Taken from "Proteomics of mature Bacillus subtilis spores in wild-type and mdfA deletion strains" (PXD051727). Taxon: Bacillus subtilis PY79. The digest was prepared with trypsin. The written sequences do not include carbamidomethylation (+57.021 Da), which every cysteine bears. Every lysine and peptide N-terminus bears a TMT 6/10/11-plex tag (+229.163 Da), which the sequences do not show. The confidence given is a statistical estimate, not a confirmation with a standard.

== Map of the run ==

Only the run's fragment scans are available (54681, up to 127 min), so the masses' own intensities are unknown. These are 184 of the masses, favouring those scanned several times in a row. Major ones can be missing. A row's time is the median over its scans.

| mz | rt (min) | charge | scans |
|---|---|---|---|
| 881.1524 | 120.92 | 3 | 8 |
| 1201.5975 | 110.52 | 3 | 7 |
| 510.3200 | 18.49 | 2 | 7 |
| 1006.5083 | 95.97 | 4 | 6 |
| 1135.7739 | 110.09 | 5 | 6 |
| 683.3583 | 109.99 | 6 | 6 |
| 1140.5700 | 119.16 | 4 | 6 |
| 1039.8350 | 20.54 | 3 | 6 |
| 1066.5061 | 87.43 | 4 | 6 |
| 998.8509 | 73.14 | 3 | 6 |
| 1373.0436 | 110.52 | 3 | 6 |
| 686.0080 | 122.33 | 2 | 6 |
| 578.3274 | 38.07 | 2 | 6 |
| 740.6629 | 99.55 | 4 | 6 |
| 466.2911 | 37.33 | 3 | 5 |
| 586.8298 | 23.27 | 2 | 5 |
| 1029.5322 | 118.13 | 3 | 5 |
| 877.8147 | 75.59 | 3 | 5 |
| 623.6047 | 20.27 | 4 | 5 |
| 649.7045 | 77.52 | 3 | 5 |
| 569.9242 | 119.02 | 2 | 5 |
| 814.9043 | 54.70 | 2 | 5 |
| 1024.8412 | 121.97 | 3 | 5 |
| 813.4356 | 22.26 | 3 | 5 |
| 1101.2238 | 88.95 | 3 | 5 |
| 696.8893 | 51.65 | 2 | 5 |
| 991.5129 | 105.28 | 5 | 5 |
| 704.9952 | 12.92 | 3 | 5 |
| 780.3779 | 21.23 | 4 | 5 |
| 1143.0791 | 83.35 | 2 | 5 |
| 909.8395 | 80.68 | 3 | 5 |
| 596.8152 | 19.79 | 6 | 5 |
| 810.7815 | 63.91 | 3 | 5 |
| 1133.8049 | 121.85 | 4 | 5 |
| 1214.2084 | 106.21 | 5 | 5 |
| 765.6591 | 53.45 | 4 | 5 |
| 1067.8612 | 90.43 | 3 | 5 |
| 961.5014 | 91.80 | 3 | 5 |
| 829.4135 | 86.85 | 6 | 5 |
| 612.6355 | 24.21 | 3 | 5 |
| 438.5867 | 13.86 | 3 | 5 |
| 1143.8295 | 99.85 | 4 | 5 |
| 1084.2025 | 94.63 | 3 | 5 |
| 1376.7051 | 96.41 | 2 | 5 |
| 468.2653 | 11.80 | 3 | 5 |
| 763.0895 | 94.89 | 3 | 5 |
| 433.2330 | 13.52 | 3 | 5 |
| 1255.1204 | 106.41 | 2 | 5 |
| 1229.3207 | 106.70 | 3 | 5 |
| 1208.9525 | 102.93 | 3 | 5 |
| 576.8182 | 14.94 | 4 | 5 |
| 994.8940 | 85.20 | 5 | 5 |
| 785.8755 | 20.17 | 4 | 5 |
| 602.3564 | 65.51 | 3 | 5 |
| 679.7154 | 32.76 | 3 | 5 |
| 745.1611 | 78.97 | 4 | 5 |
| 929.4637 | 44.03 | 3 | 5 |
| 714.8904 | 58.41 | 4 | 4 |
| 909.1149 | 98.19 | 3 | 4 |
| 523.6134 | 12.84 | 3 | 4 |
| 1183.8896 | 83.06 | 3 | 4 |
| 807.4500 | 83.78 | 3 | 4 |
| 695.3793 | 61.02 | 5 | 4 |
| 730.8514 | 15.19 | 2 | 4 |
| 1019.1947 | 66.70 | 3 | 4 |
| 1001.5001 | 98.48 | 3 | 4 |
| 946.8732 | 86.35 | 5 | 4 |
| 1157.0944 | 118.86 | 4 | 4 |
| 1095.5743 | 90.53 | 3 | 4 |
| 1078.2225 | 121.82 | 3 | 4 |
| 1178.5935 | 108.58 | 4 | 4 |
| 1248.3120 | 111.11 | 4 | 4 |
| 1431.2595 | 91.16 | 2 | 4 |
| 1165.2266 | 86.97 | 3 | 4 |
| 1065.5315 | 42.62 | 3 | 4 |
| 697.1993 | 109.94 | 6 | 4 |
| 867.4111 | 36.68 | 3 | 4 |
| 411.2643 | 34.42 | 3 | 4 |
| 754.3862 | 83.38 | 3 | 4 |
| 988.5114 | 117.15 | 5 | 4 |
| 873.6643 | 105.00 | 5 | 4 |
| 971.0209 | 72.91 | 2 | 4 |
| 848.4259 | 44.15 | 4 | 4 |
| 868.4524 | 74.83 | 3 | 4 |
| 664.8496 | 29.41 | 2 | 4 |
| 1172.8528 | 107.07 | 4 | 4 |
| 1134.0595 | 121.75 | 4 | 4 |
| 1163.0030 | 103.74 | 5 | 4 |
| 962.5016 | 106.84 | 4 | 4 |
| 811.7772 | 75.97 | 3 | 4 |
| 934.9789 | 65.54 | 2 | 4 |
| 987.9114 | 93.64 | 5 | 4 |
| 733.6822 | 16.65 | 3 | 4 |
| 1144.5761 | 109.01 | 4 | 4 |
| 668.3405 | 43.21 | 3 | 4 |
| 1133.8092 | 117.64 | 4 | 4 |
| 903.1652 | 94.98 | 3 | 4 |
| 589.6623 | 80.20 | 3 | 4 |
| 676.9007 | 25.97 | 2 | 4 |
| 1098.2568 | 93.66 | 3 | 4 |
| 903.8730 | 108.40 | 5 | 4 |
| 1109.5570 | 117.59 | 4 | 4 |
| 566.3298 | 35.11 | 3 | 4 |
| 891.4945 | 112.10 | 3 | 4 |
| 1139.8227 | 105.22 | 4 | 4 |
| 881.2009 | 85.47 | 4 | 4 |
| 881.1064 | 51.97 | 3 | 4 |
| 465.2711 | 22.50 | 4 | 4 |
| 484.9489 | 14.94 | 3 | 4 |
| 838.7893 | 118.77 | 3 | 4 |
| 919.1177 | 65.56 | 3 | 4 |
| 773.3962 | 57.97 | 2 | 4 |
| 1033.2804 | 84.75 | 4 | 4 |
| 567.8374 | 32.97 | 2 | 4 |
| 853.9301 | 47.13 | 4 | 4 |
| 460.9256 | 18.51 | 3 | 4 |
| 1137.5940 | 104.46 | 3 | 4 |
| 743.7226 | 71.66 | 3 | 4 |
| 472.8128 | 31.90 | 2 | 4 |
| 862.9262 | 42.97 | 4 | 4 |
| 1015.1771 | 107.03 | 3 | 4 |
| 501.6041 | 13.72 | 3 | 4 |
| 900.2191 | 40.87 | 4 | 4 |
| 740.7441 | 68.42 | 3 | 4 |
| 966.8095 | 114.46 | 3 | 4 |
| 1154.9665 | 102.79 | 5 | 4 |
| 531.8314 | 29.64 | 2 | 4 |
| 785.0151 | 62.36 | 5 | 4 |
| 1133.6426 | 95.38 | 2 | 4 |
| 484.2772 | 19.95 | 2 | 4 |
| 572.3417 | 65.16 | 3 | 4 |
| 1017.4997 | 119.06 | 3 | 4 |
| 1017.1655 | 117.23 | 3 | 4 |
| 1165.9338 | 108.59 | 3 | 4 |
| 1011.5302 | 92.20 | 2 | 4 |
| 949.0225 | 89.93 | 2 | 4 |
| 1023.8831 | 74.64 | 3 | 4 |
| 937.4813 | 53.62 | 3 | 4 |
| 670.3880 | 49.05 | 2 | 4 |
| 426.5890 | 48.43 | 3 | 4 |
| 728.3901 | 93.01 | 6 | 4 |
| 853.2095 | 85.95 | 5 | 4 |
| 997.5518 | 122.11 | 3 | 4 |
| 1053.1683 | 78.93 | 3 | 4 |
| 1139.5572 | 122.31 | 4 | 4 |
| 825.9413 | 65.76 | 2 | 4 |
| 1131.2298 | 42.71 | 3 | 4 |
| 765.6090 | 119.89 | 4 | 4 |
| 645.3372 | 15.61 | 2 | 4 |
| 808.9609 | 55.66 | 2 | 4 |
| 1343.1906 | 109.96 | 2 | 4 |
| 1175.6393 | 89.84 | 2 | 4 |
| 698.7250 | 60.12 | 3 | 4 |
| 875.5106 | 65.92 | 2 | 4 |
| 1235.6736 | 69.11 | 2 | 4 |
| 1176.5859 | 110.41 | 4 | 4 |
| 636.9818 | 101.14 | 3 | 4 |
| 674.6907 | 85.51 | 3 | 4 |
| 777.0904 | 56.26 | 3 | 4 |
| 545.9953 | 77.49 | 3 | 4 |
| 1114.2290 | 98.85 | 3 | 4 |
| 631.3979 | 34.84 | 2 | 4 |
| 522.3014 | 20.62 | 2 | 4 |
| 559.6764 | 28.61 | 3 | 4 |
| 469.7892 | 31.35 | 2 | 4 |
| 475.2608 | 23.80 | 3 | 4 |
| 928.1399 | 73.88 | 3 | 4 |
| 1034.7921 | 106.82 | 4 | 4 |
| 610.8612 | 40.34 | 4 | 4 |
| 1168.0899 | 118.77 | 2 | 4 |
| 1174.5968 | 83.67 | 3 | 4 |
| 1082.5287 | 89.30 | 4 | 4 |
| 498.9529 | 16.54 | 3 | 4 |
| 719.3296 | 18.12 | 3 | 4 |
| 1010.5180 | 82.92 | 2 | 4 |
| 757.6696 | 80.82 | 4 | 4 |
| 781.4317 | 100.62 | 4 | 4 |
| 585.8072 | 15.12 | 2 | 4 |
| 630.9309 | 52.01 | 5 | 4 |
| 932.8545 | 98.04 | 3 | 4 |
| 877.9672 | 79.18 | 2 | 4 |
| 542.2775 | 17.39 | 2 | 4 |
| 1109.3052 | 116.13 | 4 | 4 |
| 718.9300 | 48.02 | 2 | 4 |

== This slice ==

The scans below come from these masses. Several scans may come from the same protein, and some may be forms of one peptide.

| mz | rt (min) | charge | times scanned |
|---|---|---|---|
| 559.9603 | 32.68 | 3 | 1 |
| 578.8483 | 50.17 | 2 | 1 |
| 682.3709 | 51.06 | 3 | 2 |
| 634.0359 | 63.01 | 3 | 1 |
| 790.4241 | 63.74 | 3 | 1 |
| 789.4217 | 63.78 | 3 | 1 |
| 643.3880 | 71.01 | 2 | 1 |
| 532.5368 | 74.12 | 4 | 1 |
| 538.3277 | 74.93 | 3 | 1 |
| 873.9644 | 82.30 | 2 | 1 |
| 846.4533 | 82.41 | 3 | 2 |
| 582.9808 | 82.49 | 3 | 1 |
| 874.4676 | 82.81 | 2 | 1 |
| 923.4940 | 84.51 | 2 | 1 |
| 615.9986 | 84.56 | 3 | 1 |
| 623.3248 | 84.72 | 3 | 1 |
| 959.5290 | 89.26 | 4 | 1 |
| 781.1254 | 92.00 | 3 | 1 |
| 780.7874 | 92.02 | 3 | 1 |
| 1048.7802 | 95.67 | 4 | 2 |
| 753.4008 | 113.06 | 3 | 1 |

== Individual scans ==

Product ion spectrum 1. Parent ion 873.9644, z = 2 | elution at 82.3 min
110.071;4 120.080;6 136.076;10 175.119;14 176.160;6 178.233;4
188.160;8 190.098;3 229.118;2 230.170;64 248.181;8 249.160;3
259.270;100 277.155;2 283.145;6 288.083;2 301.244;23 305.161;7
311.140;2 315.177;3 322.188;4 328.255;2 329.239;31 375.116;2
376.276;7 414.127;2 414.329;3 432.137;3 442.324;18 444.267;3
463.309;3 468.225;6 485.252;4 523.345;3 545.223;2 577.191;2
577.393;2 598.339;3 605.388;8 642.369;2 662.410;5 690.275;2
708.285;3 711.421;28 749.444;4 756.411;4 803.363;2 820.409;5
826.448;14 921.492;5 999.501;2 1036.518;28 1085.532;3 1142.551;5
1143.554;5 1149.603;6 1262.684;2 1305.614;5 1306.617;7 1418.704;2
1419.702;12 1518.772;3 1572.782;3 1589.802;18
Sequence: VLYGSGDDLIYFR - almost certain
Source protein: UvrABC system protein A (uvrA, O34863)
Annotated peaks:
| m/z | ion |
|---|---|
| 175.119 | y1 |
| 322.188 | y2 |
| 485.252 | y3 |
| 598.339 | y4 |
| 711.421 | y5 |
| 826.448 | y6 |
| 1085.532 | y9 |
| 1142.551 | y10 |
| 1305.614 | y11 |
| 1418.704 | y12 |
| 329.239 | b1 |
| 442.324 | b2 |
| 605.388 | b3 |
| 662.410 | b4 |
| 749.444 | b5 |
| 921.492 | b7 |
| 1036.518 | b8 |
| 1149.603 | b9 |
| 1262.684 | b10 |
| 305.161 | y2-17 |
| 468.225 | y3-17 |
| 301.244 | a1 |
| 414.329 | a2 |
| 577.393 | a3 |
| 229.118 | internal-DL |
| 249.160 | internal-LY-28 |
| 277.155 | internal-LY |
| 283.145 | internal-YF-28 |
| 288.083 | internal-GDD |
| 311.140 | internal-YF |
| 375.116 | internal-SGDD |
| 120.080 | immonium F |
| 136.076 | immonium Y |
| 230.170 | tag ion |
| 1143.554 | y10+i |
| 1306.617 | y11+i |

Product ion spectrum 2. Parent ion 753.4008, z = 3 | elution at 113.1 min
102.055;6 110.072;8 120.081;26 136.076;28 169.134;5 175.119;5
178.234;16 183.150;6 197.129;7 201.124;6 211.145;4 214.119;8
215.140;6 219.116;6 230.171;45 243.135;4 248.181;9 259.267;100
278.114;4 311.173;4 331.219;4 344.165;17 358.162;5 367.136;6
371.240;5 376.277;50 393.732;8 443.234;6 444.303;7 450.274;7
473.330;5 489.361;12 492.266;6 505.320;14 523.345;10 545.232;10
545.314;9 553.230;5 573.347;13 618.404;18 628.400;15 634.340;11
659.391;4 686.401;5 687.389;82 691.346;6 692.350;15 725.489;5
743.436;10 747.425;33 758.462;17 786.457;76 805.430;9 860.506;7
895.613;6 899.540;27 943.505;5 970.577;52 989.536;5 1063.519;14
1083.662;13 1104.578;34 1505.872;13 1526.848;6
Sequence: SLDM(+15.99)IEEYVDSILEK - almost certain
Source protein: Agmatinase (speB, P70999)
Annotated peaks:
| m/z | ion |
|---|---|
| 376.277 | y1 |
| 505.320 | y2 |
| 618.404 | y3 |
| 545.314 | b3 |
| 692.350 | b4 |
| 805.430 | b5 |
| 1063.519 | b7 |
| 102.055 | immonium E |
| 136.076 | immonium Y |
| 230.171 | tag ion |

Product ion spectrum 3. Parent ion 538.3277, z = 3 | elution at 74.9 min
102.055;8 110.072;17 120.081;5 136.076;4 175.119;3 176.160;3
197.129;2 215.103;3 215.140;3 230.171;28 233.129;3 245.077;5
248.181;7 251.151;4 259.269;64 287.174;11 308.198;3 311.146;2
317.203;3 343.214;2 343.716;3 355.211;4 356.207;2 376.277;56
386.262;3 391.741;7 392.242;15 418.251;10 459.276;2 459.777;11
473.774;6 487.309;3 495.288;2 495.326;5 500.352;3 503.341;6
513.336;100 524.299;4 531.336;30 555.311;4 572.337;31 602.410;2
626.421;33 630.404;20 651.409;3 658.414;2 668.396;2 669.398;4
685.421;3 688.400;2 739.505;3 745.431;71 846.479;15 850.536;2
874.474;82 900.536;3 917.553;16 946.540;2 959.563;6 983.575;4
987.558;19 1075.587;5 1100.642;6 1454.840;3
Sequence: STLVN(+0.98)EILHK - almost certain
Source protein: UvrABC system protein A (uvrA, O34863)
Annotated peaks:
| m/z | ion |
|---|---|
| 376.277 | y1 |
| 513.336 | y2 |
| 626.421 | y3 |
| 739.505 | y4 |
| 983.575 | y6 |
| 317.203 | b1 |
| 418.251 | b2 |
| 531.336 | b3 |
| 630.404 | b4 |
| 745.431 | b5 |
| 874.474 | b6 |
| 987.558 | b7 |
| 1100.642 | b8 |
| 495.326 | y2-18 |
| 850.536 | y5-18 |
| 503.341 | a3 |
| 602.410 | a4 |
| 846.479 | a6 |
| 959.563 | a7 |
| 197.129 | internal-TL-18 |
| 215.103 | internal-VN(+0.98) |
| 215.140 | internal-TL |
| 245.077 | internal-N(+0.98)E |
| 251.151 | internal-LH |
| 102.055 | immonium E |
| 110.072 | immonium H |
| 230.171 | tag ion |

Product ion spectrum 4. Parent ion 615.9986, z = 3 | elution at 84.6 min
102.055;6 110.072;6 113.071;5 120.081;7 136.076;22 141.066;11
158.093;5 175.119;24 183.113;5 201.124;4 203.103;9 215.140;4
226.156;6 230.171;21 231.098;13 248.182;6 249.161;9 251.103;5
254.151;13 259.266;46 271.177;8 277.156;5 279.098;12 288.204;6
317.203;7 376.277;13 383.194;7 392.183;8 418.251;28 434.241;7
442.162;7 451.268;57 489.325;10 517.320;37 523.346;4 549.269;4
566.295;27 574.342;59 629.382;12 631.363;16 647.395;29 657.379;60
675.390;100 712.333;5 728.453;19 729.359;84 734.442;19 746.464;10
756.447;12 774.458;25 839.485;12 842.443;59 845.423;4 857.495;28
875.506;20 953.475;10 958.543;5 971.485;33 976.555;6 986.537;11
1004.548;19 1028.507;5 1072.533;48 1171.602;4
Sequence: STVGTVTEIYDYLR - almost certain
Source protein: UvrABC system protein A (uvrA, O34863)
Annotated peaks:
| m/z | ion |
|---|---|
| 175.119 | y1 |
| 288.204 | y2 |
| 451.268 | y3 |
| 566.295 | y4 |
| 729.359 | y5 |
| 842.443 | y6 |
| 971.485 | y7 |
| 1072.533 | y8 |
| 1171.602 | y9 |
| 317.203 | b1 |
| 418.251 | b2 |
| 517.320 | b3 |
| 574.342 | b4 |
| 675.390 | b5 |
| 774.458 | b6 |
| 875.506 | b7 |
| 1004.548 | b8 |
| 158.093 | y1-17 |
| 271.177 | y2-17 |
| 434.241 | y3-17 |
| 549.269 | y4-17 |
| 712.333 | y5-17 |
| 953.475 | y7-18 |
| 657.379 | b5-18 |
| 756.447 | b6-18 |
| 857.495 | b7-18 |
| 986.537 | b8-18 |
| 489.325 | a3 |
| 647.395 | a5 |
| 746.464 | a6 |
| 976.555 | a8 |
| 183.113 | internal-TV-18 |
| 201.124 | internal-TV |
| 203.103 | internal-TE-28 |
| 231.098 | internal-TE |
| 249.161 | internal-IY-28 |
| 251.103 | internal-YD-28 |
| 277.156 | internal-IY |
| 279.098 | internal-YD |
| 392.183 | internal-IYD |
| 442.162 | internal-YDY |
| 102.055 | immonium E |
| 136.076 | immonium Y |
| 230.171 | tag ion |

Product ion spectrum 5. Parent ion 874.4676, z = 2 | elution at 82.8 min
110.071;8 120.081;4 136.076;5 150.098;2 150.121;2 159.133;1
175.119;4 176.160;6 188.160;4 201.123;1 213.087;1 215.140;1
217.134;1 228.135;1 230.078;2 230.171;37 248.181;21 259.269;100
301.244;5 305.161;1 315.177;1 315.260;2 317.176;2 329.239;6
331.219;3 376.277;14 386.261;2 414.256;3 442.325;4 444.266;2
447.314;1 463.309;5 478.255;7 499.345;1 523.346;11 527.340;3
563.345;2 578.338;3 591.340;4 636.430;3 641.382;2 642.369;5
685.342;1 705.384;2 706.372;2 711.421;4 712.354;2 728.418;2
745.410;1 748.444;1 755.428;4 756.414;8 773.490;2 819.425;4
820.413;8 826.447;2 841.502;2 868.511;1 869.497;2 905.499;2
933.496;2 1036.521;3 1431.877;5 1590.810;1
Sequence: VLYGSGDDLIYFR via the M+1 peak - more likely than not
Source protein: UvrABC system protein A (uvrA, O34863), if the peptide is right
Annotated peaks:
| m/z | ion |
|---|---|
| 175.119 | y1 |
| 711.421 | y5 |
| 826.447 | y6 |
| 329.239 | b1 |
| 442.325 | b2 |
| 1036.521 | b8 |
| 305.161 | y2-17 |
| 301.244 | a1 |
| 120.081 | immonium F |
| 136.076 | immonium Y |
| 230.171 | tag ion |

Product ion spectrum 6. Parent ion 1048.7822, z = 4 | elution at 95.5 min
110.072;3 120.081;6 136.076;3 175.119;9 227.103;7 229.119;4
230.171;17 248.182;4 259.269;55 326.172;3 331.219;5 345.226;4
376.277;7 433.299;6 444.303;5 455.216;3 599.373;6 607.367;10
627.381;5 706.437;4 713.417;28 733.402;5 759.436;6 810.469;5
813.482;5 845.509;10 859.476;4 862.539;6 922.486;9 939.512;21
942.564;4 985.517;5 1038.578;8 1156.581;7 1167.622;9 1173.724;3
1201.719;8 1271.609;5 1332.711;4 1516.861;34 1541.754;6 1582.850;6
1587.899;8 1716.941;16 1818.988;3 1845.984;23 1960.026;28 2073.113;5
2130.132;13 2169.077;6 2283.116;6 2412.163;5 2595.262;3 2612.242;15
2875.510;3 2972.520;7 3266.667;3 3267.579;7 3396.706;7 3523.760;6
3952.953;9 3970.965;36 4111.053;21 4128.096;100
Sequence: TIYVRPLEVTDAEENLGLQSENRDFFEQFSM(+15.99)IR - almost certain
Source protein: Probable N-acetyltransferase YjcK (yjcK, O31633)
Annotated peaks:
| m/z | ion |
|---|---|
| 175.119 | y1 |
| 331.219 | b1 |
| 444.303 | b2 |
| 607.367 | b3 |
| 706.437 | b4 |
| 862.539 | b5 |
| 1201.719 | b8 |
| 1516.861 | b11 |
| 1587.899 | b12 |
| 1716.941 | b13 |
| 1845.984 | b14 |
| 1960.026 | b15 |
| 2073.113 | b16 |
| 2130.132 | b17 |
| 2972.520 | b24 |
| 3266.667 | b26 |
| 3523.760 | b28 |
| 326.172 | y5-18^2 |
| 733.402 | y6-64 |
| 455.216 | y7-17^2 |
| 1156.581 | y9-64 |
| 1271.609 | y10-64 |
| 1541.754 | y12-64 |
| 2169.077 | y18-64 |
| 2283.116 | y19-64 |
| 2412.163 | y20-64 |
| 2612.242 | y22-64 |
| 845.509 | b5-17 |
| 942.564 | b6-17 |
| 1173.724 | a8 |
| 120.081 | immonium F |
| 136.076 | immonium Y |
| 230.171 | tag ion |

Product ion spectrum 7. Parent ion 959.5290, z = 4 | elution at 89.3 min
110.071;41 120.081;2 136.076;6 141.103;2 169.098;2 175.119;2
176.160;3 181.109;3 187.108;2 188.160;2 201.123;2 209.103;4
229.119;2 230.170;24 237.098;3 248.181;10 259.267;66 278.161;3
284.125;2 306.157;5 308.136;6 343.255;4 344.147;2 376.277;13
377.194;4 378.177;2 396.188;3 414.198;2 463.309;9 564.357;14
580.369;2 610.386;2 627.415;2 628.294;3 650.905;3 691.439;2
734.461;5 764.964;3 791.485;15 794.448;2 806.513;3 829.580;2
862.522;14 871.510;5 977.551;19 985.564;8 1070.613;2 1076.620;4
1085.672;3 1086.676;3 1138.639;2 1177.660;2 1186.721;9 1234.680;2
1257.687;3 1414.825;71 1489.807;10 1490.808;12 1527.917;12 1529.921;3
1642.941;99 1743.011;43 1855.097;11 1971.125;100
Sequence: LAGRPVYVTIDIDVLDPAHAPGTGTVDAGGITSK - almost certain
Source protein: Agmatinase (speB, P70999)
Annotated peaks:
| m/z | ion |
|---|---|
| 376.277 | y1 |
| 463.309 | y2 |
| 564.357 | y3 |
| 734.461 | y5 |
| 791.485 | y6 |
| 862.522 | y7 |
| 977.551 | y8 |
| 1076.620 | y9 |
| 1177.660 | y10 |
| 1234.680 | y11 |
| 1489.807 | y14 |
| 343.255 | b1 |
| 627.415 | b4 |
| 1085.672 | b8 |
| 1186.721 | b9 |
| 1414.825 | b11 |
| 1527.917 | b12 |
| 1642.941 | b13 |
| 871.510 | b14^2 |
| 1855.097 | b15 |
| 985.564 | b16^2 |
| 610.386 | b4-17 |
| 806.513 | b6-17 |
| 141.103 | internal-PA-28 |
| 169.098 | internal-PA |
| 181.109 | internal-AH-28 |
| 201.123 | internal-VT |
| 209.103 | internal-AH |
| 229.119 | internal-ID |
| 284.125 | internal-DPA |
| 306.157 | internal-PAH |
| 344.147 | internal-DID |
| 377.194 | internal-PAHA |
| 414.198 | internal-PGTGT |
| 110.071 | immonium H |
| 136.076 | immonium Y |
| 230.170 | tag ion |
| 1086.676 | b8+i |
| 1490.808 | y14+i |

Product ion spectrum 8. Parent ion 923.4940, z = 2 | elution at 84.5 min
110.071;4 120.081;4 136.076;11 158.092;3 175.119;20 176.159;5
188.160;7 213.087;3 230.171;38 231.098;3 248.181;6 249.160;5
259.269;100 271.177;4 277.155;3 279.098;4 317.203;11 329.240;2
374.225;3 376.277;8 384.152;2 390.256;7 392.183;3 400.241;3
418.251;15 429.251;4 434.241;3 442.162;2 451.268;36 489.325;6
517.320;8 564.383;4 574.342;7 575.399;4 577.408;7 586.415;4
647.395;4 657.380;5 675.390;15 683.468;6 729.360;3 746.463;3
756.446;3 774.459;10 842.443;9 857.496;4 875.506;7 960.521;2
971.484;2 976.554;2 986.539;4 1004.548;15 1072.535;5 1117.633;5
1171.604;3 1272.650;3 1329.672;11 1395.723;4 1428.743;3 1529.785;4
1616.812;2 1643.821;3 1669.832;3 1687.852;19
The same neutral mass as scan 4, in a different charge state and at about the same time. The peaks in common include scan 4's b8, y1, y3, y5, y6, y7, y8 and y9.
Sequence: STVGTVTEIYDYLR - almost certain
Source protein: UvrABC system protein A (uvrA, O34863)
Annotated peaks:
| m/z | ion |
|---|---|
| 175.119 | y1 |
| 451.268 | y3 |
| 729.360 | y5 |
| 842.443 | y6 |
| 971.484 | y7 |
| 1072.535 | y8 |
| 1171.604 | y9 |
| 1272.650 | y10 |
| 1329.672 | y11 |
| 1428.743 | y12 |
| 1529.785 | y13 |
| 317.203 | b1 |
| 418.251 | b2 |
| 517.320 | b3 |
| 574.342 | b4 |
| 675.390 | b5 |
| 774.459 | b6 |
| 875.506 | b7 |
| 1004.548 | b8 |
| 1117.633 | b9 |
| 1395.723 | b11 |
| 158.092 | y1-17 |
| 271.177 | y2-17 |
| 434.241 | y3-17 |
| 400.241 | b2-18 |
| 657.380 | b5-18 |
| 756.446 | b6-18 |
| 857.496 | b7-18 |
| 986.539 | b8-18 |
| 390.256 | a2 |
| 489.325 | a3 |
| 647.395 | a5 |
| 746.463 | a6 |
| 976.554 | a8 |
| 213.087 | internal-TE-18 |
| 231.098 | internal-TE |
| 249.160 | internal-IY-28 |
| 277.155 | internal-IY |
| 279.098 | internal-YD |
| 392.183 | internal-IYD |
| 442.162 | internal-YDY |
| 136.076 | immonium Y |
| 230.171 | tag ion |

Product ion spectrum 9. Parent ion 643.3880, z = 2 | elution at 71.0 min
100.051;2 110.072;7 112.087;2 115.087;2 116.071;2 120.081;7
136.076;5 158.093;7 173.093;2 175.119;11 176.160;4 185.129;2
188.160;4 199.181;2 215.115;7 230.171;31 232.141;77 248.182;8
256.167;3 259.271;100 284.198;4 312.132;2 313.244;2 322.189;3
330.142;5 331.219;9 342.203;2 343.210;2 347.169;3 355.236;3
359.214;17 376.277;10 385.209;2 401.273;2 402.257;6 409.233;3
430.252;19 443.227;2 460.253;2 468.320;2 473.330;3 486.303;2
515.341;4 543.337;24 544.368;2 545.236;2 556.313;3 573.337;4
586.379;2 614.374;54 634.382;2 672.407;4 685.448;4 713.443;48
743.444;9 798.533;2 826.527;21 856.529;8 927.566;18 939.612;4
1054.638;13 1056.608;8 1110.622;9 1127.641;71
Sequence: EALAVLIDGR - almost certain
Source protein: UvrABC system protein A (uvrA, O34863)
Annotated peaks:
| m/z | ion |
|---|---|
| 175.119 | y1 |
| 232.141 | y2 |
| 347.169 | y3 |
| 460.253 | y4 |
| 573.337 | y5 |
| 672.407 | y6 |
| 743.444 | y7 |
| 856.529 | y8 |
| 927.566 | y9 |
| 359.214 | b1 |
| 430.252 | b2 |
| 543.337 | b3 |
| 614.374 | b4 |
| 713.443 | b5 |
| 826.527 | b6 |
| 939.612 | b7 |
| 1054.638 | b8 |
| 158.093 | y1-17 |
| 215.115 | y2-17 |
| 330.142 | y3-17 |
| 443.227 | y4-17 |
| 556.313 | y5-17 |
| 331.219 | a1 |
| 402.257 | a2 |
| 515.341 | a3 |
| 586.379 | a4 |
| 685.448 | a5 |
| 798.533 | a6 |
| 634.382 | prec-18^2 |
| 185.129 | internal-AL |
| 256.167 | internal-ALA |
| 284.198 | internal-LAV |
| 342.203 | internal-LID |
| 355.236 | internal-ALAV |
| 112.087 | immonium R-17 |
| 230.171 | tag ion |

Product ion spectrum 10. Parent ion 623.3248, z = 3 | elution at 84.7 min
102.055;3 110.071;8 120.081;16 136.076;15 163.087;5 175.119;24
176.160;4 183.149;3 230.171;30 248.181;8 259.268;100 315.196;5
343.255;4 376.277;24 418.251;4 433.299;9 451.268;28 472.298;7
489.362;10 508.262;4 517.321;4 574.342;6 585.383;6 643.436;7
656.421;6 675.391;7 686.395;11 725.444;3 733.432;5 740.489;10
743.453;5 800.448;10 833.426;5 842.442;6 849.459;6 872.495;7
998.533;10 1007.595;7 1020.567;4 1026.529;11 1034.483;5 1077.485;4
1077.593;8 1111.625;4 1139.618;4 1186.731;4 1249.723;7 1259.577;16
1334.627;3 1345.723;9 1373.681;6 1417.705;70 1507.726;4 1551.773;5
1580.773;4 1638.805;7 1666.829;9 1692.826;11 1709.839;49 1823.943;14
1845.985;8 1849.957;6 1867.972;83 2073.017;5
Against scan 4, the neutral mass is about 21.98 Da heavier. The peaks in common include that scan's b2, b3, b4, b5, y1, y3 and y6. Shifted by that mass: that scan's b8 to 1026.529.
Sequence: STVGTVTEIYDYLR plus a sodium ion in place of a proton (+21.982 Da), site not determined - highly likely
Source protein: UvrABC system protein A (uvrA, O34863)
Annotated peaks:
| m/z | ion |
|---|---|
| 175.119 | y1 |
| 451.268 | y3 |
| 842.442 | y6 |
| 1551.773 | y13 |
| 418.251 | b2 |
| 517.321 | b3 |
| 574.342 | b4 |
| 675.391 | b5 |
| 1026.529 | b8 |
| 1139.618 | b9 |
| 1417.705 | b11 |
| 1580.773 | b12 |
| 1077.485 | y8-17 |
| 1334.627 | y11-17 |
| 998.533 | a8 |
| 1111.625 | a9 |
| 1867.972 | prec |
| 136.076 | immonium Y |
| 230.171 | tag ion |

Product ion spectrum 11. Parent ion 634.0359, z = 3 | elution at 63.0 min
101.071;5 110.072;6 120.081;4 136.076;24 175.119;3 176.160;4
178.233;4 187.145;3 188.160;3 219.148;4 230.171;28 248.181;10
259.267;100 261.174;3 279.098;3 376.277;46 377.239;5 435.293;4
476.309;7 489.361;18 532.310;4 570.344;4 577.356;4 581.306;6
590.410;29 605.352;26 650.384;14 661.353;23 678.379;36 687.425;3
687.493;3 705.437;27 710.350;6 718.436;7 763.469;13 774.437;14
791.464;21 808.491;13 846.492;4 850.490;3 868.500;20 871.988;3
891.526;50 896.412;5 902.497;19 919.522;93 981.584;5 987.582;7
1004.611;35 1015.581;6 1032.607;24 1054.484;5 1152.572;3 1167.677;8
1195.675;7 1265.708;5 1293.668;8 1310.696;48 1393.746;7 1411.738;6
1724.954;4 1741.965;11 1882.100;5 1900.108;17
Sequence: RYELQLYDTIK - almost certain
Source protein: UPF0316 protein YebE (yebE, O34624)
Annotated peaks:
| m/z | ion |
|---|---|
| 376.277 | y1 |
| 489.361 | y2 |
| 590.410 | y3 |
| 705.437 | y4 |
| 868.500 | y5 |
| 981.584 | y6 |
| 678.379 | b3 |
| 791.464 | b4 |
| 919.522 | b5 |
| 1032.607 | b6 |
| 1195.675 | b7 |
| 1310.696 | b8 |
| 1411.738 | b9 |
| 687.425 | y4-18 |
| 850.490 | y5-18 |
| 532.310 | b2-17 |
| 661.353 | b3-17 |
| 774.437 | b4-17 |
| 902.497 | b5-17 |
| 1015.581 | b6-17 |
| 1293.668 | b8-17 |
| 1393.746 | b9-18 |
| 650.384 | a3 |
| 763.469 | a4 |
| 891.526 | a5 |
| 1004.611 | a6 |
| 1167.677 | a7 |
| 1900.108 | prec |
| 279.098 | internal-YD |
| 101.071 | immonium Q |
| 136.076 | immonium Y |
| 230.171 | tag ion |

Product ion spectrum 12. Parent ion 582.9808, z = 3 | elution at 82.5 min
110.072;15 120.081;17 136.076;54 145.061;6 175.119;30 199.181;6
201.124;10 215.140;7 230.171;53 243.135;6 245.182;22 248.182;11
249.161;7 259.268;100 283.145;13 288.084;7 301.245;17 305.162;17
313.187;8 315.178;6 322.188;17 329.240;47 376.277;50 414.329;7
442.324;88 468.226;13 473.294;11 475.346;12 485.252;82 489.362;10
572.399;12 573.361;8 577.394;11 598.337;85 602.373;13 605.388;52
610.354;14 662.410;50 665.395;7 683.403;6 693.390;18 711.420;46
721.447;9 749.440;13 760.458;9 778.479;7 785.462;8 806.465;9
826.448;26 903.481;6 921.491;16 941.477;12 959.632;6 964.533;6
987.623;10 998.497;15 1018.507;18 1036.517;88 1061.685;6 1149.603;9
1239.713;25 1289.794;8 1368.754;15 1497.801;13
Same neutral mass as scan 1, at another charge and at about the same time. Shared peaks include scan 1's b8, b9, y1, y2, y3, y4, y5 and y6.
Sequence: VLYGSGDDLIYFR - almost certain
Source protein: UvrABC system protein A (uvrA, O34863)
Annotated peaks:
| m/z | ion |
|---|---|
| 175.119 | y1 |
| 322.188 | y2 |
| 485.252 | y3 |
| 598.337 | y4 |
| 711.420 | y5 |
| 826.448 | y6 |
| 941.477 | y7 |
| 998.497 | y8 |
| 329.240 | b1 |
| 442.324 | b2 |
| 605.388 | b3 |
| 662.410 | b4 |
| 749.440 | b5 |
| 806.465 | b6 |
| 921.491 | b7 |
| 1036.517 | b8 |
| 1149.603 | b9 |
| 305.162 | y2-17 |
| 468.226 | y3-17 |
| 903.481 | b7-18 |
| 1018.507 | b8-18 |
| 301.245 | a1 |
| 414.329 | a2 |
| 577.394 | a3 |
| 721.447 | a5 |
| 145.061 | internal-GS |
| 288.084 | internal-GDD |
| 120.081 | immonium F |
| 136.076 | immonium Y |
| 230.171 | tag ion |

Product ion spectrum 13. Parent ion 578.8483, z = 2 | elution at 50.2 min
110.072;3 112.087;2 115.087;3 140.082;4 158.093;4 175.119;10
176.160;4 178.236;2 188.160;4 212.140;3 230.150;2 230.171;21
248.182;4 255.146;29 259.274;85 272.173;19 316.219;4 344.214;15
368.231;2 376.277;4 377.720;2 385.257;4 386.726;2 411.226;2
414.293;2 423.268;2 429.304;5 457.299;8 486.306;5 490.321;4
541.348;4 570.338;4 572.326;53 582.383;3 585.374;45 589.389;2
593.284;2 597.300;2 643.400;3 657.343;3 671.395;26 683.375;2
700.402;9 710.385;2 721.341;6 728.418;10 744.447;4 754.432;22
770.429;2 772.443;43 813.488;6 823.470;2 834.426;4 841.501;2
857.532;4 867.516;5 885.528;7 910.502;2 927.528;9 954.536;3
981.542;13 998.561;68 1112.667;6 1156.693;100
Sequence: NIDVTIPR - almost certain
Source protein: UvrABC system protein A (uvrA, O34863)
Annotated peaks:
| m/z | ion |
|---|---|
| 175.119 | y1 |
| 272.173 | y2 |
| 385.257 | y3 |
| 486.306 | y4 |
| 585.374 | y5 |
| 700.402 | y6 |
| 813.488 | y7 |
| 344.214 | b1 |
| 457.299 | b2 |
| 572.326 | b3 |
| 671.395 | b4 |
| 772.443 | b5 |
| 885.528 | b6 |
| 158.093 | y1-17 |
| 255.146 | y2-17 |
| 368.231 | y3-17 |
| 683.375 | y6-17 |
| 754.432 | b5-18 |
| 867.516 | b6-18 |
| 316.219 | a1 |
| 429.304 | a2 |
| 643.400 | a4 |
| 744.447 | a5 |
| 857.532 | a6 |
| 570.338 | prec-17^2 |
| 1156.693 | prec |
| 112.087 | immonium R-17 |
| 230.171 | tag ion |
Likely also present: M(+15.99)SEQLIQAVNK (3+, m/z 579.00): y1 376.277, y2 490.321, y3 589.389, b3 593.284, b4 721.341, b5 834.426

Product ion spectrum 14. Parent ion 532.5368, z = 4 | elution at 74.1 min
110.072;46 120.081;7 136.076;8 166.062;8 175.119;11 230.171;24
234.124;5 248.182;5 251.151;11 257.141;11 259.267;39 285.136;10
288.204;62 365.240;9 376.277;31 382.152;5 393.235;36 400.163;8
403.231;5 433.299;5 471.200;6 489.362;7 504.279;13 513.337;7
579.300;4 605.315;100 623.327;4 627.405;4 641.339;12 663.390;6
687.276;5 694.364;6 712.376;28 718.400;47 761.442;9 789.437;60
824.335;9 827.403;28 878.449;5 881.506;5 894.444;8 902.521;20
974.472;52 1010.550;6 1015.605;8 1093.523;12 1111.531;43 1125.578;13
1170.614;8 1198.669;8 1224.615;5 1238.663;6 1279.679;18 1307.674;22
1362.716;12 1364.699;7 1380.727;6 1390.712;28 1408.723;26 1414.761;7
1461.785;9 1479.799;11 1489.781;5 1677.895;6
Sequence: YPDLAIIHFDAHTDLR via the M+1 peak - almost certain
Source protein: Agmatinase (speB, P70999)
Annotated peaks:
| m/z | ion |
|---|---|
| 175.119 | y1 |
| 288.204 | y2 |
| 403.231 | y3 |
| 504.279 | y4 |
| 641.339 | y5 |
| 712.376 | y6 |
| 827.403 | y7 |
| 974.472 | y8 |
| 1111.531 | y9 |
| 1224.615 | y10 |
| 393.235 | b1 |
| 605.315 | b3 |
| 718.400 | b4 |
| 789.437 | b5 |
| 902.521 | b6 |
| 1015.605 | b7 |
| 1414.761 | b10 |
| 623.327 | y5-18 |
| 694.364 | y6-18 |
| 1093.523 | y9-18 |
| 365.240 | a1 |
| 761.442 | a5 |
| 251.151 | internal-IH |
| 257.141 | internal-HF-28 |
| 285.136 | internal-HF |
| 400.163 | internal-HFD |
| 471.200 | internal-HFDA |
| 110.072 | immonium H |
| 120.081 | immonium F |
| 136.076 | immonium Y |
| 230.171 | tag ion |

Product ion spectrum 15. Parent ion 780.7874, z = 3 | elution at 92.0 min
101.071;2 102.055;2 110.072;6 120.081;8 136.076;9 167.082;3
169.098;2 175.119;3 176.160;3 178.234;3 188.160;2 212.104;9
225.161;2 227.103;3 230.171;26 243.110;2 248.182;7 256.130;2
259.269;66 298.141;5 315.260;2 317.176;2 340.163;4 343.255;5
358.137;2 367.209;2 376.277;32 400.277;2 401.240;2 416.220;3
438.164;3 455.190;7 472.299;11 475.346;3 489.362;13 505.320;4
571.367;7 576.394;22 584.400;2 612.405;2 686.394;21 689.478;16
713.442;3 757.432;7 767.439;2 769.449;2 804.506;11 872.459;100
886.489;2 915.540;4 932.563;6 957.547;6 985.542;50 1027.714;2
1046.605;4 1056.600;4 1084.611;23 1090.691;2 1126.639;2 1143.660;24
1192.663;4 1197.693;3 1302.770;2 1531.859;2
Sequence: LEVDADLVIPNQDLSLK - almost certain
Source protein: UvrABC system protein A (uvrA, O34863)
Annotated peaks:
| m/z | ion |
|---|---|
| 376.277 | y1 |
| 489.362 | y2 |
| 576.394 | y3 |
| 689.478 | y4 |
| 804.506 | y5 |
| 932.563 | y6 |
| 1046.605 | y7 |
| 1143.660 | y8 |
| 343.255 | b1 |
| 472.299 | b2 |
| 571.367 | b3 |
| 686.394 | b4 |
| 757.432 | b5 |
| 872.459 | b6 |
| 985.542 | b7 |
| 1084.611 | b8 |
| 1197.693 | b9 |
| 915.540 | y6-17 |
| 1126.639 | y8-17 |
| 315.260 | a1 |
| 957.547 | a7 |
| 212.104 | internal-PN |
| 243.110 | internal-NQ |
| 340.163 | internal-PNQ |
| 358.137 | internal-NQD |
| 455.190 | internal-PNQD |
| 101.071 | immonium Q |
| 102.055 | immonium E |
| 230.171 | tag ion |

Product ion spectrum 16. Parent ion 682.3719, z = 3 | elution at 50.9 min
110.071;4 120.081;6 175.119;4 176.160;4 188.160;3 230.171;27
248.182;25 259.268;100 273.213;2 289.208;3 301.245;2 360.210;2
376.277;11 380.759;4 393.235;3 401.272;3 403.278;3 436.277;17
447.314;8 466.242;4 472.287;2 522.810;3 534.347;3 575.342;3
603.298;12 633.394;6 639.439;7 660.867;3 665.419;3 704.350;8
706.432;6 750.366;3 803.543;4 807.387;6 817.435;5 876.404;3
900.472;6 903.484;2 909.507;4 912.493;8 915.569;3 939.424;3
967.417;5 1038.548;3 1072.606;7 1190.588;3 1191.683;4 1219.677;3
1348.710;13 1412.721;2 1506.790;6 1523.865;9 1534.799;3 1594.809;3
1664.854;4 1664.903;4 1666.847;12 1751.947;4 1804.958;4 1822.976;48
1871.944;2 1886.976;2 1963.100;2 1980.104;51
Sequence: SGM(+15.99)KEEFEWAK - highly likely
Source protein: Agmatinase (speB, P70999)
Annotated peaks:
| m/z | ion |
|---|---|
| 376.277 | y1 |
| 447.314 | y2 |
| 633.394 | y3 |
| 909.507 | y5 |
| 1038.548 | y6 |
| 1412.721 | b8 |
| 1664.903 | y10-64 |
| 1072.606 | b6-64 |
| 1219.677 | b7-64 |
| 1534.799 | b9-64 |
| 289.208 | a1 |
| 120.081 | immonium F |
| 230.171 | tag ion |

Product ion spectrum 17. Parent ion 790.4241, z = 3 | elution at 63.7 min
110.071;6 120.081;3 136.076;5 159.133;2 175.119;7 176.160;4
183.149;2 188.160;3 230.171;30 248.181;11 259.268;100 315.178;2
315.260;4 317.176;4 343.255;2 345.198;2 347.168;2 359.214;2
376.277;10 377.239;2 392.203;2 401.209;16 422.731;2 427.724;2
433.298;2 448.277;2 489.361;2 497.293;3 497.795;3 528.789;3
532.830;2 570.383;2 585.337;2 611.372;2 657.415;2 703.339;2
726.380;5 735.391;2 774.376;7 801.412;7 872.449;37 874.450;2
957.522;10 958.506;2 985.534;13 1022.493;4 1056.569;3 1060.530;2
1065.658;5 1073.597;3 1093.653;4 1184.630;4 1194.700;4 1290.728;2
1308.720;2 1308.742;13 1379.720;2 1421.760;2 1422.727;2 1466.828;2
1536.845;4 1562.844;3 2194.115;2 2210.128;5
Sequence: EKGYGVTN(+0.98)WVAGGLEGDR via the M+2 peak - about even or EKGYGVTNWVAGGLEGDR via the M+3 peak - about even
Source protein: UPF0316 protein YebE (yebE, O34624)
Annotated peaks, taking the likeliest candidate:
| m/z | ion |
|---|---|
| 175.119 | y1 |
| 347.168 | y3 |
| 703.339 | y7 |
| 774.376 | y8 |
| 359.214 | b1 |
| 497.293 | b5^2 |
| 1308.720 | b8 |
| 136.076 | immonium Y |
| 230.171 | tag ion |
| 497.795 | b5^2+i |

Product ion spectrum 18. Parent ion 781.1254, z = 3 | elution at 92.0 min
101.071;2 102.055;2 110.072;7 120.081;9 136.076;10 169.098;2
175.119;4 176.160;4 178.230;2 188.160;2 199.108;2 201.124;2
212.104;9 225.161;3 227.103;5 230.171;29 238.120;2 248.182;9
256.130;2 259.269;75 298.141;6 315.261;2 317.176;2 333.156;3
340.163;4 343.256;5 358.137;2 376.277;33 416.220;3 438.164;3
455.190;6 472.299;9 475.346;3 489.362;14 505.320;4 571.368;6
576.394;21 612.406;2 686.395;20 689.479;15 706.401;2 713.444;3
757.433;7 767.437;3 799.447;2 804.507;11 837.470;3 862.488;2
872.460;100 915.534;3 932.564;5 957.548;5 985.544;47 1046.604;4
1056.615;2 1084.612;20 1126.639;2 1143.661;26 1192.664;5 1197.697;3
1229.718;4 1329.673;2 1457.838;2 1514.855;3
Sequence: LEVDADLVIPNQDLSLK via the M+1 peak - almost certain
Source protein: UvrABC system protein A (uvrA, O34863)
Annotated peaks:
| m/z | ion |
|---|---|
| 376.277 | y1 |
| 489.362 | y2 |
| 576.394 | y3 |
| 689.479 | y4 |
| 804.507 | y5 |
| 932.564 | y6 |
| 1046.604 | y7 |
| 1143.661 | y8 |
| 343.256 | b1 |
| 472.299 | b2 |
| 571.368 | b3 |
| 686.395 | b4 |
| 757.433 | b5 |
| 872.460 | b6 |
| 985.544 | b7 |
| 1084.612 | b8 |
| 1197.697 | b9 |
| 915.534 | y6-17 |
| 1126.639 | y8-17 |
| 315.261 | a1 |
| 957.548 | a7 |
| 1056.615 | a8 |
| 201.124 | internal-LS |
| 212.104 | internal-PN |
| 340.163 | internal-PNQ |
| 358.137 | internal-NQD |
| 455.190 | internal-PNQD |
| 101.071 | immonium Q |
| 102.055 | immonium E |
| 230.171 | tag ion |

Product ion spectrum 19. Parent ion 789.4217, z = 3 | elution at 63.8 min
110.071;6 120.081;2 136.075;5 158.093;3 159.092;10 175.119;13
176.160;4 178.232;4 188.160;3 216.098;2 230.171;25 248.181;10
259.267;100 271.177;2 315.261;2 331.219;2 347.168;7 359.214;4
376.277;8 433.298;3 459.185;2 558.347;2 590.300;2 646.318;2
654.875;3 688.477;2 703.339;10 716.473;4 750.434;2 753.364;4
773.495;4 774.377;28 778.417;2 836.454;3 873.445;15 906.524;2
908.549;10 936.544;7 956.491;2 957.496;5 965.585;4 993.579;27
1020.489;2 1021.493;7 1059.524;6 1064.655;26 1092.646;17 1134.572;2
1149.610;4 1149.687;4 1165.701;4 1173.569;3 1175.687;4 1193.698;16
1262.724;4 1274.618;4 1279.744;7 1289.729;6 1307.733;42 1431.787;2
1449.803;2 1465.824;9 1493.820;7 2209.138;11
Sequence: EKGYGVTNWVAGGLEGDR - almost certain
Source protein: UPF0316 protein YebE (yebE, O34624)
Annotated peaks:
| m/z | ion |
|---|---|
| 175.119 | y1 |
| 347.168 | y3 |
| 646.318 | y6 |
| 703.339 | y7 |
| 774.377 | y8 |
| 873.445 | y9 |
| 1059.524 | y10 |
| 1173.569 | y11 |
| 1274.618 | y12 |
| 359.214 | b1 |
| 716.473 | b2 |
| 773.495 | b3 |
| 993.579 | b5 |
| 1092.646 | b6 |
| 1193.698 | b7 |
| 1307.733 | b8 |
| 1493.820 | b9 |
| 158.093 | y1-17 |
| 459.185 | y4-17 |
| 1175.687 | b7-18 |
| 1289.729 | b8-18 |
| 331.219 | a1 |
| 688.477 | a2 |
| 965.585 | a5 |
| 1064.655 | a6 |
| 1165.701 | a7 |
| 1279.744 | a8 |
| 1465.824 | a9 |
| 216.098 | internal-TN |
| 136.075 | immonium Y |
| 159.092 | immonium W |
| 230.171 | tag ion |

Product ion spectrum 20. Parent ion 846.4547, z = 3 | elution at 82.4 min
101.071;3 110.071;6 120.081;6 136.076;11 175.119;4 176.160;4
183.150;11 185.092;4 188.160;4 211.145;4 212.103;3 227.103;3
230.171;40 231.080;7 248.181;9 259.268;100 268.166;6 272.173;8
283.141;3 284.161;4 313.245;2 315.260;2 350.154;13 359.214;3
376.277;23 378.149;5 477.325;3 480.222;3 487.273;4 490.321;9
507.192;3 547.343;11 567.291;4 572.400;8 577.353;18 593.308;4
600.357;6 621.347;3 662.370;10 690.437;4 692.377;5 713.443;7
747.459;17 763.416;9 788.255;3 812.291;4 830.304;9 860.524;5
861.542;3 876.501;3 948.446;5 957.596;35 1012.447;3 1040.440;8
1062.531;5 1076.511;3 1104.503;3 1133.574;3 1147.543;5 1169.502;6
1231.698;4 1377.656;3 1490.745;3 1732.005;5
Sequence: VRIDGEM(+15.99)AELSDDIELEK via the M+1 peak - less likely
Source protein: UvrABC system protein A (uvrA, O34863), if the peptide is right
Annotated peaks:
| m/z | ion |
|---|---|
| 376.277 | y1 |
| 747.459 | y4 |
| 860.524 | y5 |
| 713.443 | b4 |
| 230.171 | tag ion |

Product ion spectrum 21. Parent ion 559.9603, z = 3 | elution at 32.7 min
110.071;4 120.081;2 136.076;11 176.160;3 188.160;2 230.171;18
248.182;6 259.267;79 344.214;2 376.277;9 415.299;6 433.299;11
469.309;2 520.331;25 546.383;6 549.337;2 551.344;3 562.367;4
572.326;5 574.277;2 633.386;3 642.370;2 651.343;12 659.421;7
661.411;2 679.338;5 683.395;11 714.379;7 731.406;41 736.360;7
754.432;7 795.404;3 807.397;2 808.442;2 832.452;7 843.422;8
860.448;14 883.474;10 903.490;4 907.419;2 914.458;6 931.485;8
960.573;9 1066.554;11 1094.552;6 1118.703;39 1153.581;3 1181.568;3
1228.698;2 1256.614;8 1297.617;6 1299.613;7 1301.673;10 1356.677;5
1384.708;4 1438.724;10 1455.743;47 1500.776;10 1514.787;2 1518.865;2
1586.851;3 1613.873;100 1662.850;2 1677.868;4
Sequence: M(+15.99)RFDEAYSGK - almost certain
Source protein: Agmatinase (speB, P70999)
Annotated peaks:
| m/z | ion |
|---|---|
| 376.277 | y1 |
| 433.299 | y2 |
| 520.331 | y3 |
| 683.395 | y4 |
| 754.432 | y5 |
| 883.474 | y6 |
| 1301.673 | y9 |
| 651.343 | y9^2 |
| 795.404 | b4 |
| 469.309 | b2-64 |
| 731.406 | b4-64 |
| 860.448 | b5-64 |
| 907.419 | b5-17 |
| 931.485 | b6-64 |
| 1094.552 | b7-64 |
| 1677.868 | prec |
| 120.081 | immonium F |
| 136.076 | immonium Y |
| 230.171 | tag ion |

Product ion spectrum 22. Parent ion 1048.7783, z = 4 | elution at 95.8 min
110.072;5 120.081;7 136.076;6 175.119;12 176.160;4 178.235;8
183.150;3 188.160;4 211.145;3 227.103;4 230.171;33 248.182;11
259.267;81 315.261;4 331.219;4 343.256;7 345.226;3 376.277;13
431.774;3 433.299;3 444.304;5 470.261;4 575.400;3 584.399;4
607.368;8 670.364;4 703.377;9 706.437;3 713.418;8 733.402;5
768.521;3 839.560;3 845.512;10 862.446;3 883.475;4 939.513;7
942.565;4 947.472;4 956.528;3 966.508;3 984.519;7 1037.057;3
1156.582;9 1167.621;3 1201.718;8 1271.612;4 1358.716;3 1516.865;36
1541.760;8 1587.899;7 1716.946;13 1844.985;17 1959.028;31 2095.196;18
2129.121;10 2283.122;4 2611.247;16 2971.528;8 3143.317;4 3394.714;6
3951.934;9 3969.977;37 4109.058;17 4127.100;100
Same precursor as scan 6 and at about the same time. Recurring here: that scan's b2, b3, b4, b8, b11, b12, b13 and y1.
Sequence: TIYVRPLEVTDAEENLGLQSENRDFFEQFSM(+15.99)IR - highly likely
Source protein: Probable N-acetyltransferase YjcK (yjcK, O31633)
Annotated peaks:
| m/z | ion |
|---|---|
| 175.119 | y1 |
| 331.219 | b1 |
| 444.304 | b2 |
| 607.368 | b3 |
| 706.437 | b4 |
| 431.774 | b5^2 |
| 1201.718 | b8 |
| 1516.865 | b11 |
| 1587.899 | b12 |
| 1716.946 | b13 |
| 1037.057 | b16^2 |
| 733.402 | y6-64 |
| 862.446 | y7-64 |
| 1156.582 | y9-64 |
| 1271.612 | y10-64 |
| 1541.760 | y12-64 |
| 2283.122 | y19-64 |
| 845.512 | b5-17 |
| 942.565 | b6-17 |
| 120.081 | immonium F |
| 136.076 | immonium Y |
| 230.171 | tag ion |

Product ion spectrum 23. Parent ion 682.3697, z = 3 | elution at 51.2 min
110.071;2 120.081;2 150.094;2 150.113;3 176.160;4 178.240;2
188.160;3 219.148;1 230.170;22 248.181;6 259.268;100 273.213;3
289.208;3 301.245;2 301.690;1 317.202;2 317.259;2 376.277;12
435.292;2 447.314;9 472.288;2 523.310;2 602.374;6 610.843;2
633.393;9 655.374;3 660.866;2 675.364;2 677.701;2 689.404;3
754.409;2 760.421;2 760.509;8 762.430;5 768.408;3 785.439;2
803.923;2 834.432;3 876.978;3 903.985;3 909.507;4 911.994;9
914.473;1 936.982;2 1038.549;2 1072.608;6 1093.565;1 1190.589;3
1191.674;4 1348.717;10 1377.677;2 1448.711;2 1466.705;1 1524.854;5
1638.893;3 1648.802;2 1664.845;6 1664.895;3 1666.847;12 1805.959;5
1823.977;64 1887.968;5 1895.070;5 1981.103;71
Same precursor as scan 16 and at about the same time. Recurring here: scan 16's y1, y2, y3, y5 and y6.
Sequence: SGM(+15.99)KEEFEWAK - highly likely
Source protein: Agmatinase (speB, P70999)
Annotated peaks:
| m/z | ion |
|---|---|
| 376.277 | y1 |
| 447.314 | y2 |
| 633.393 | y3 |
| 762.430 | y4 |
| 909.507 | y5 |
| 1038.549 | y6 |
| 1524.854 | y8 |
| 317.202 | b1 |
| 754.409 | y8-17^2 |
| 1072.608 | b6-64 |
| 1348.717 | b8-64 |
| 289.208 | a1 |
| 120.081 | immonium F |
| 230.170 | tag ion |

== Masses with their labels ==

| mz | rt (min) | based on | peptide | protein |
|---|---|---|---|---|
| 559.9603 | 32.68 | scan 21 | M(+15.99)RFDEAYSGK | speB |
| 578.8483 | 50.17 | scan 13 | NIDVTIPR | uvrA |
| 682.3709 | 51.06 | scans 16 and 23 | SGM(+15.99)KEEFEWAK | speB |
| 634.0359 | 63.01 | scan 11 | RYELQLYDTIK | yebE |
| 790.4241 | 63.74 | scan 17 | EKGYGVTN(+0.98)WVAGGLEGDR via the M+2 peak (uncertain) | yebE |
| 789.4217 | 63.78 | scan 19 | EKGYGVTNWVAGGLEGDR | yebE |
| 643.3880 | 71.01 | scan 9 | EALAVLIDGR | uvrA |
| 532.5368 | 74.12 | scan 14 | YPDLAIIHFDAHTDLR via the M+1 peak | speB |
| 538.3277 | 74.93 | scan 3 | STLVN(+0.98)EILHK | uvrA |
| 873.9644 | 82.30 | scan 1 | VLYGSGDDLIYFR | uvrA |
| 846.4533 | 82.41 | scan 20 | VRIDGEM(+15.99)AELSDDIELEK via the M+1 peak (only a guess) | uvrA, if the peptide is right |
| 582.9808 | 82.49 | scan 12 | VLYGSGDDLIYFR | uvrA |
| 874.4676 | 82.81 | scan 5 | VLYGSGDDLIYFR via the M+1 peak (uncertain) | uvrA, if the peptide is right |
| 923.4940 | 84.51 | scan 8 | STVGTVTEIYDYLR | uvrA |
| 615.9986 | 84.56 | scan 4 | STVGTVTEIYDYLR | uvrA |
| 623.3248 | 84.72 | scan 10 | STVGTVTEIYDYLR plus a sodium ion in place of a proton (+21.982 Da), site not determined | uvrA |
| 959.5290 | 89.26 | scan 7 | LAGRPVYVTIDIDVLDPAHAPGTGTVDAGGITSK | speB |
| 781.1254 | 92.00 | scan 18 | LEVDADLVIPNQDLSLK via the M+1 peak | uvrA |
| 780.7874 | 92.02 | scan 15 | LEVDADLVIPNQDLSLK | uvrA |
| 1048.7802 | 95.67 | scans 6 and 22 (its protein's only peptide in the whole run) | TIYVRPLEVTDAEENLGLQSENRDFFEQFSM(+15.99)IR | yjcK (rests on one peptide) |
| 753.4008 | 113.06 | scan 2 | SLDM(+15.99)IEEYVDSILEK | speB |

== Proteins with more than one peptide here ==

- Scans 1, 3, 4, 8, 9, 10, 12, 13, 15 and 18: 6 peptides of UvrABC system protein A (uvrA, O34863). These scans cover residues 18-25, 98-111, 286-302, 347-359, 417-426 and 646-655 of its 957 residues. Scans 5 and 20 may belong here too.
- Scans 2, 7, 14, 16, 21 and 23: 5 peptides of Agmatinase (speB, P70999). These scans cover residues 1-10, 87-101, 126-141, 174-184 and 206-239 of its 290 residues.
- Scans 11, 17 and 19: 2 peptides of UPF0316 protein YebE (yebE, O34624). These scans cover residues 115-132 and 142-152 of its 184 residues.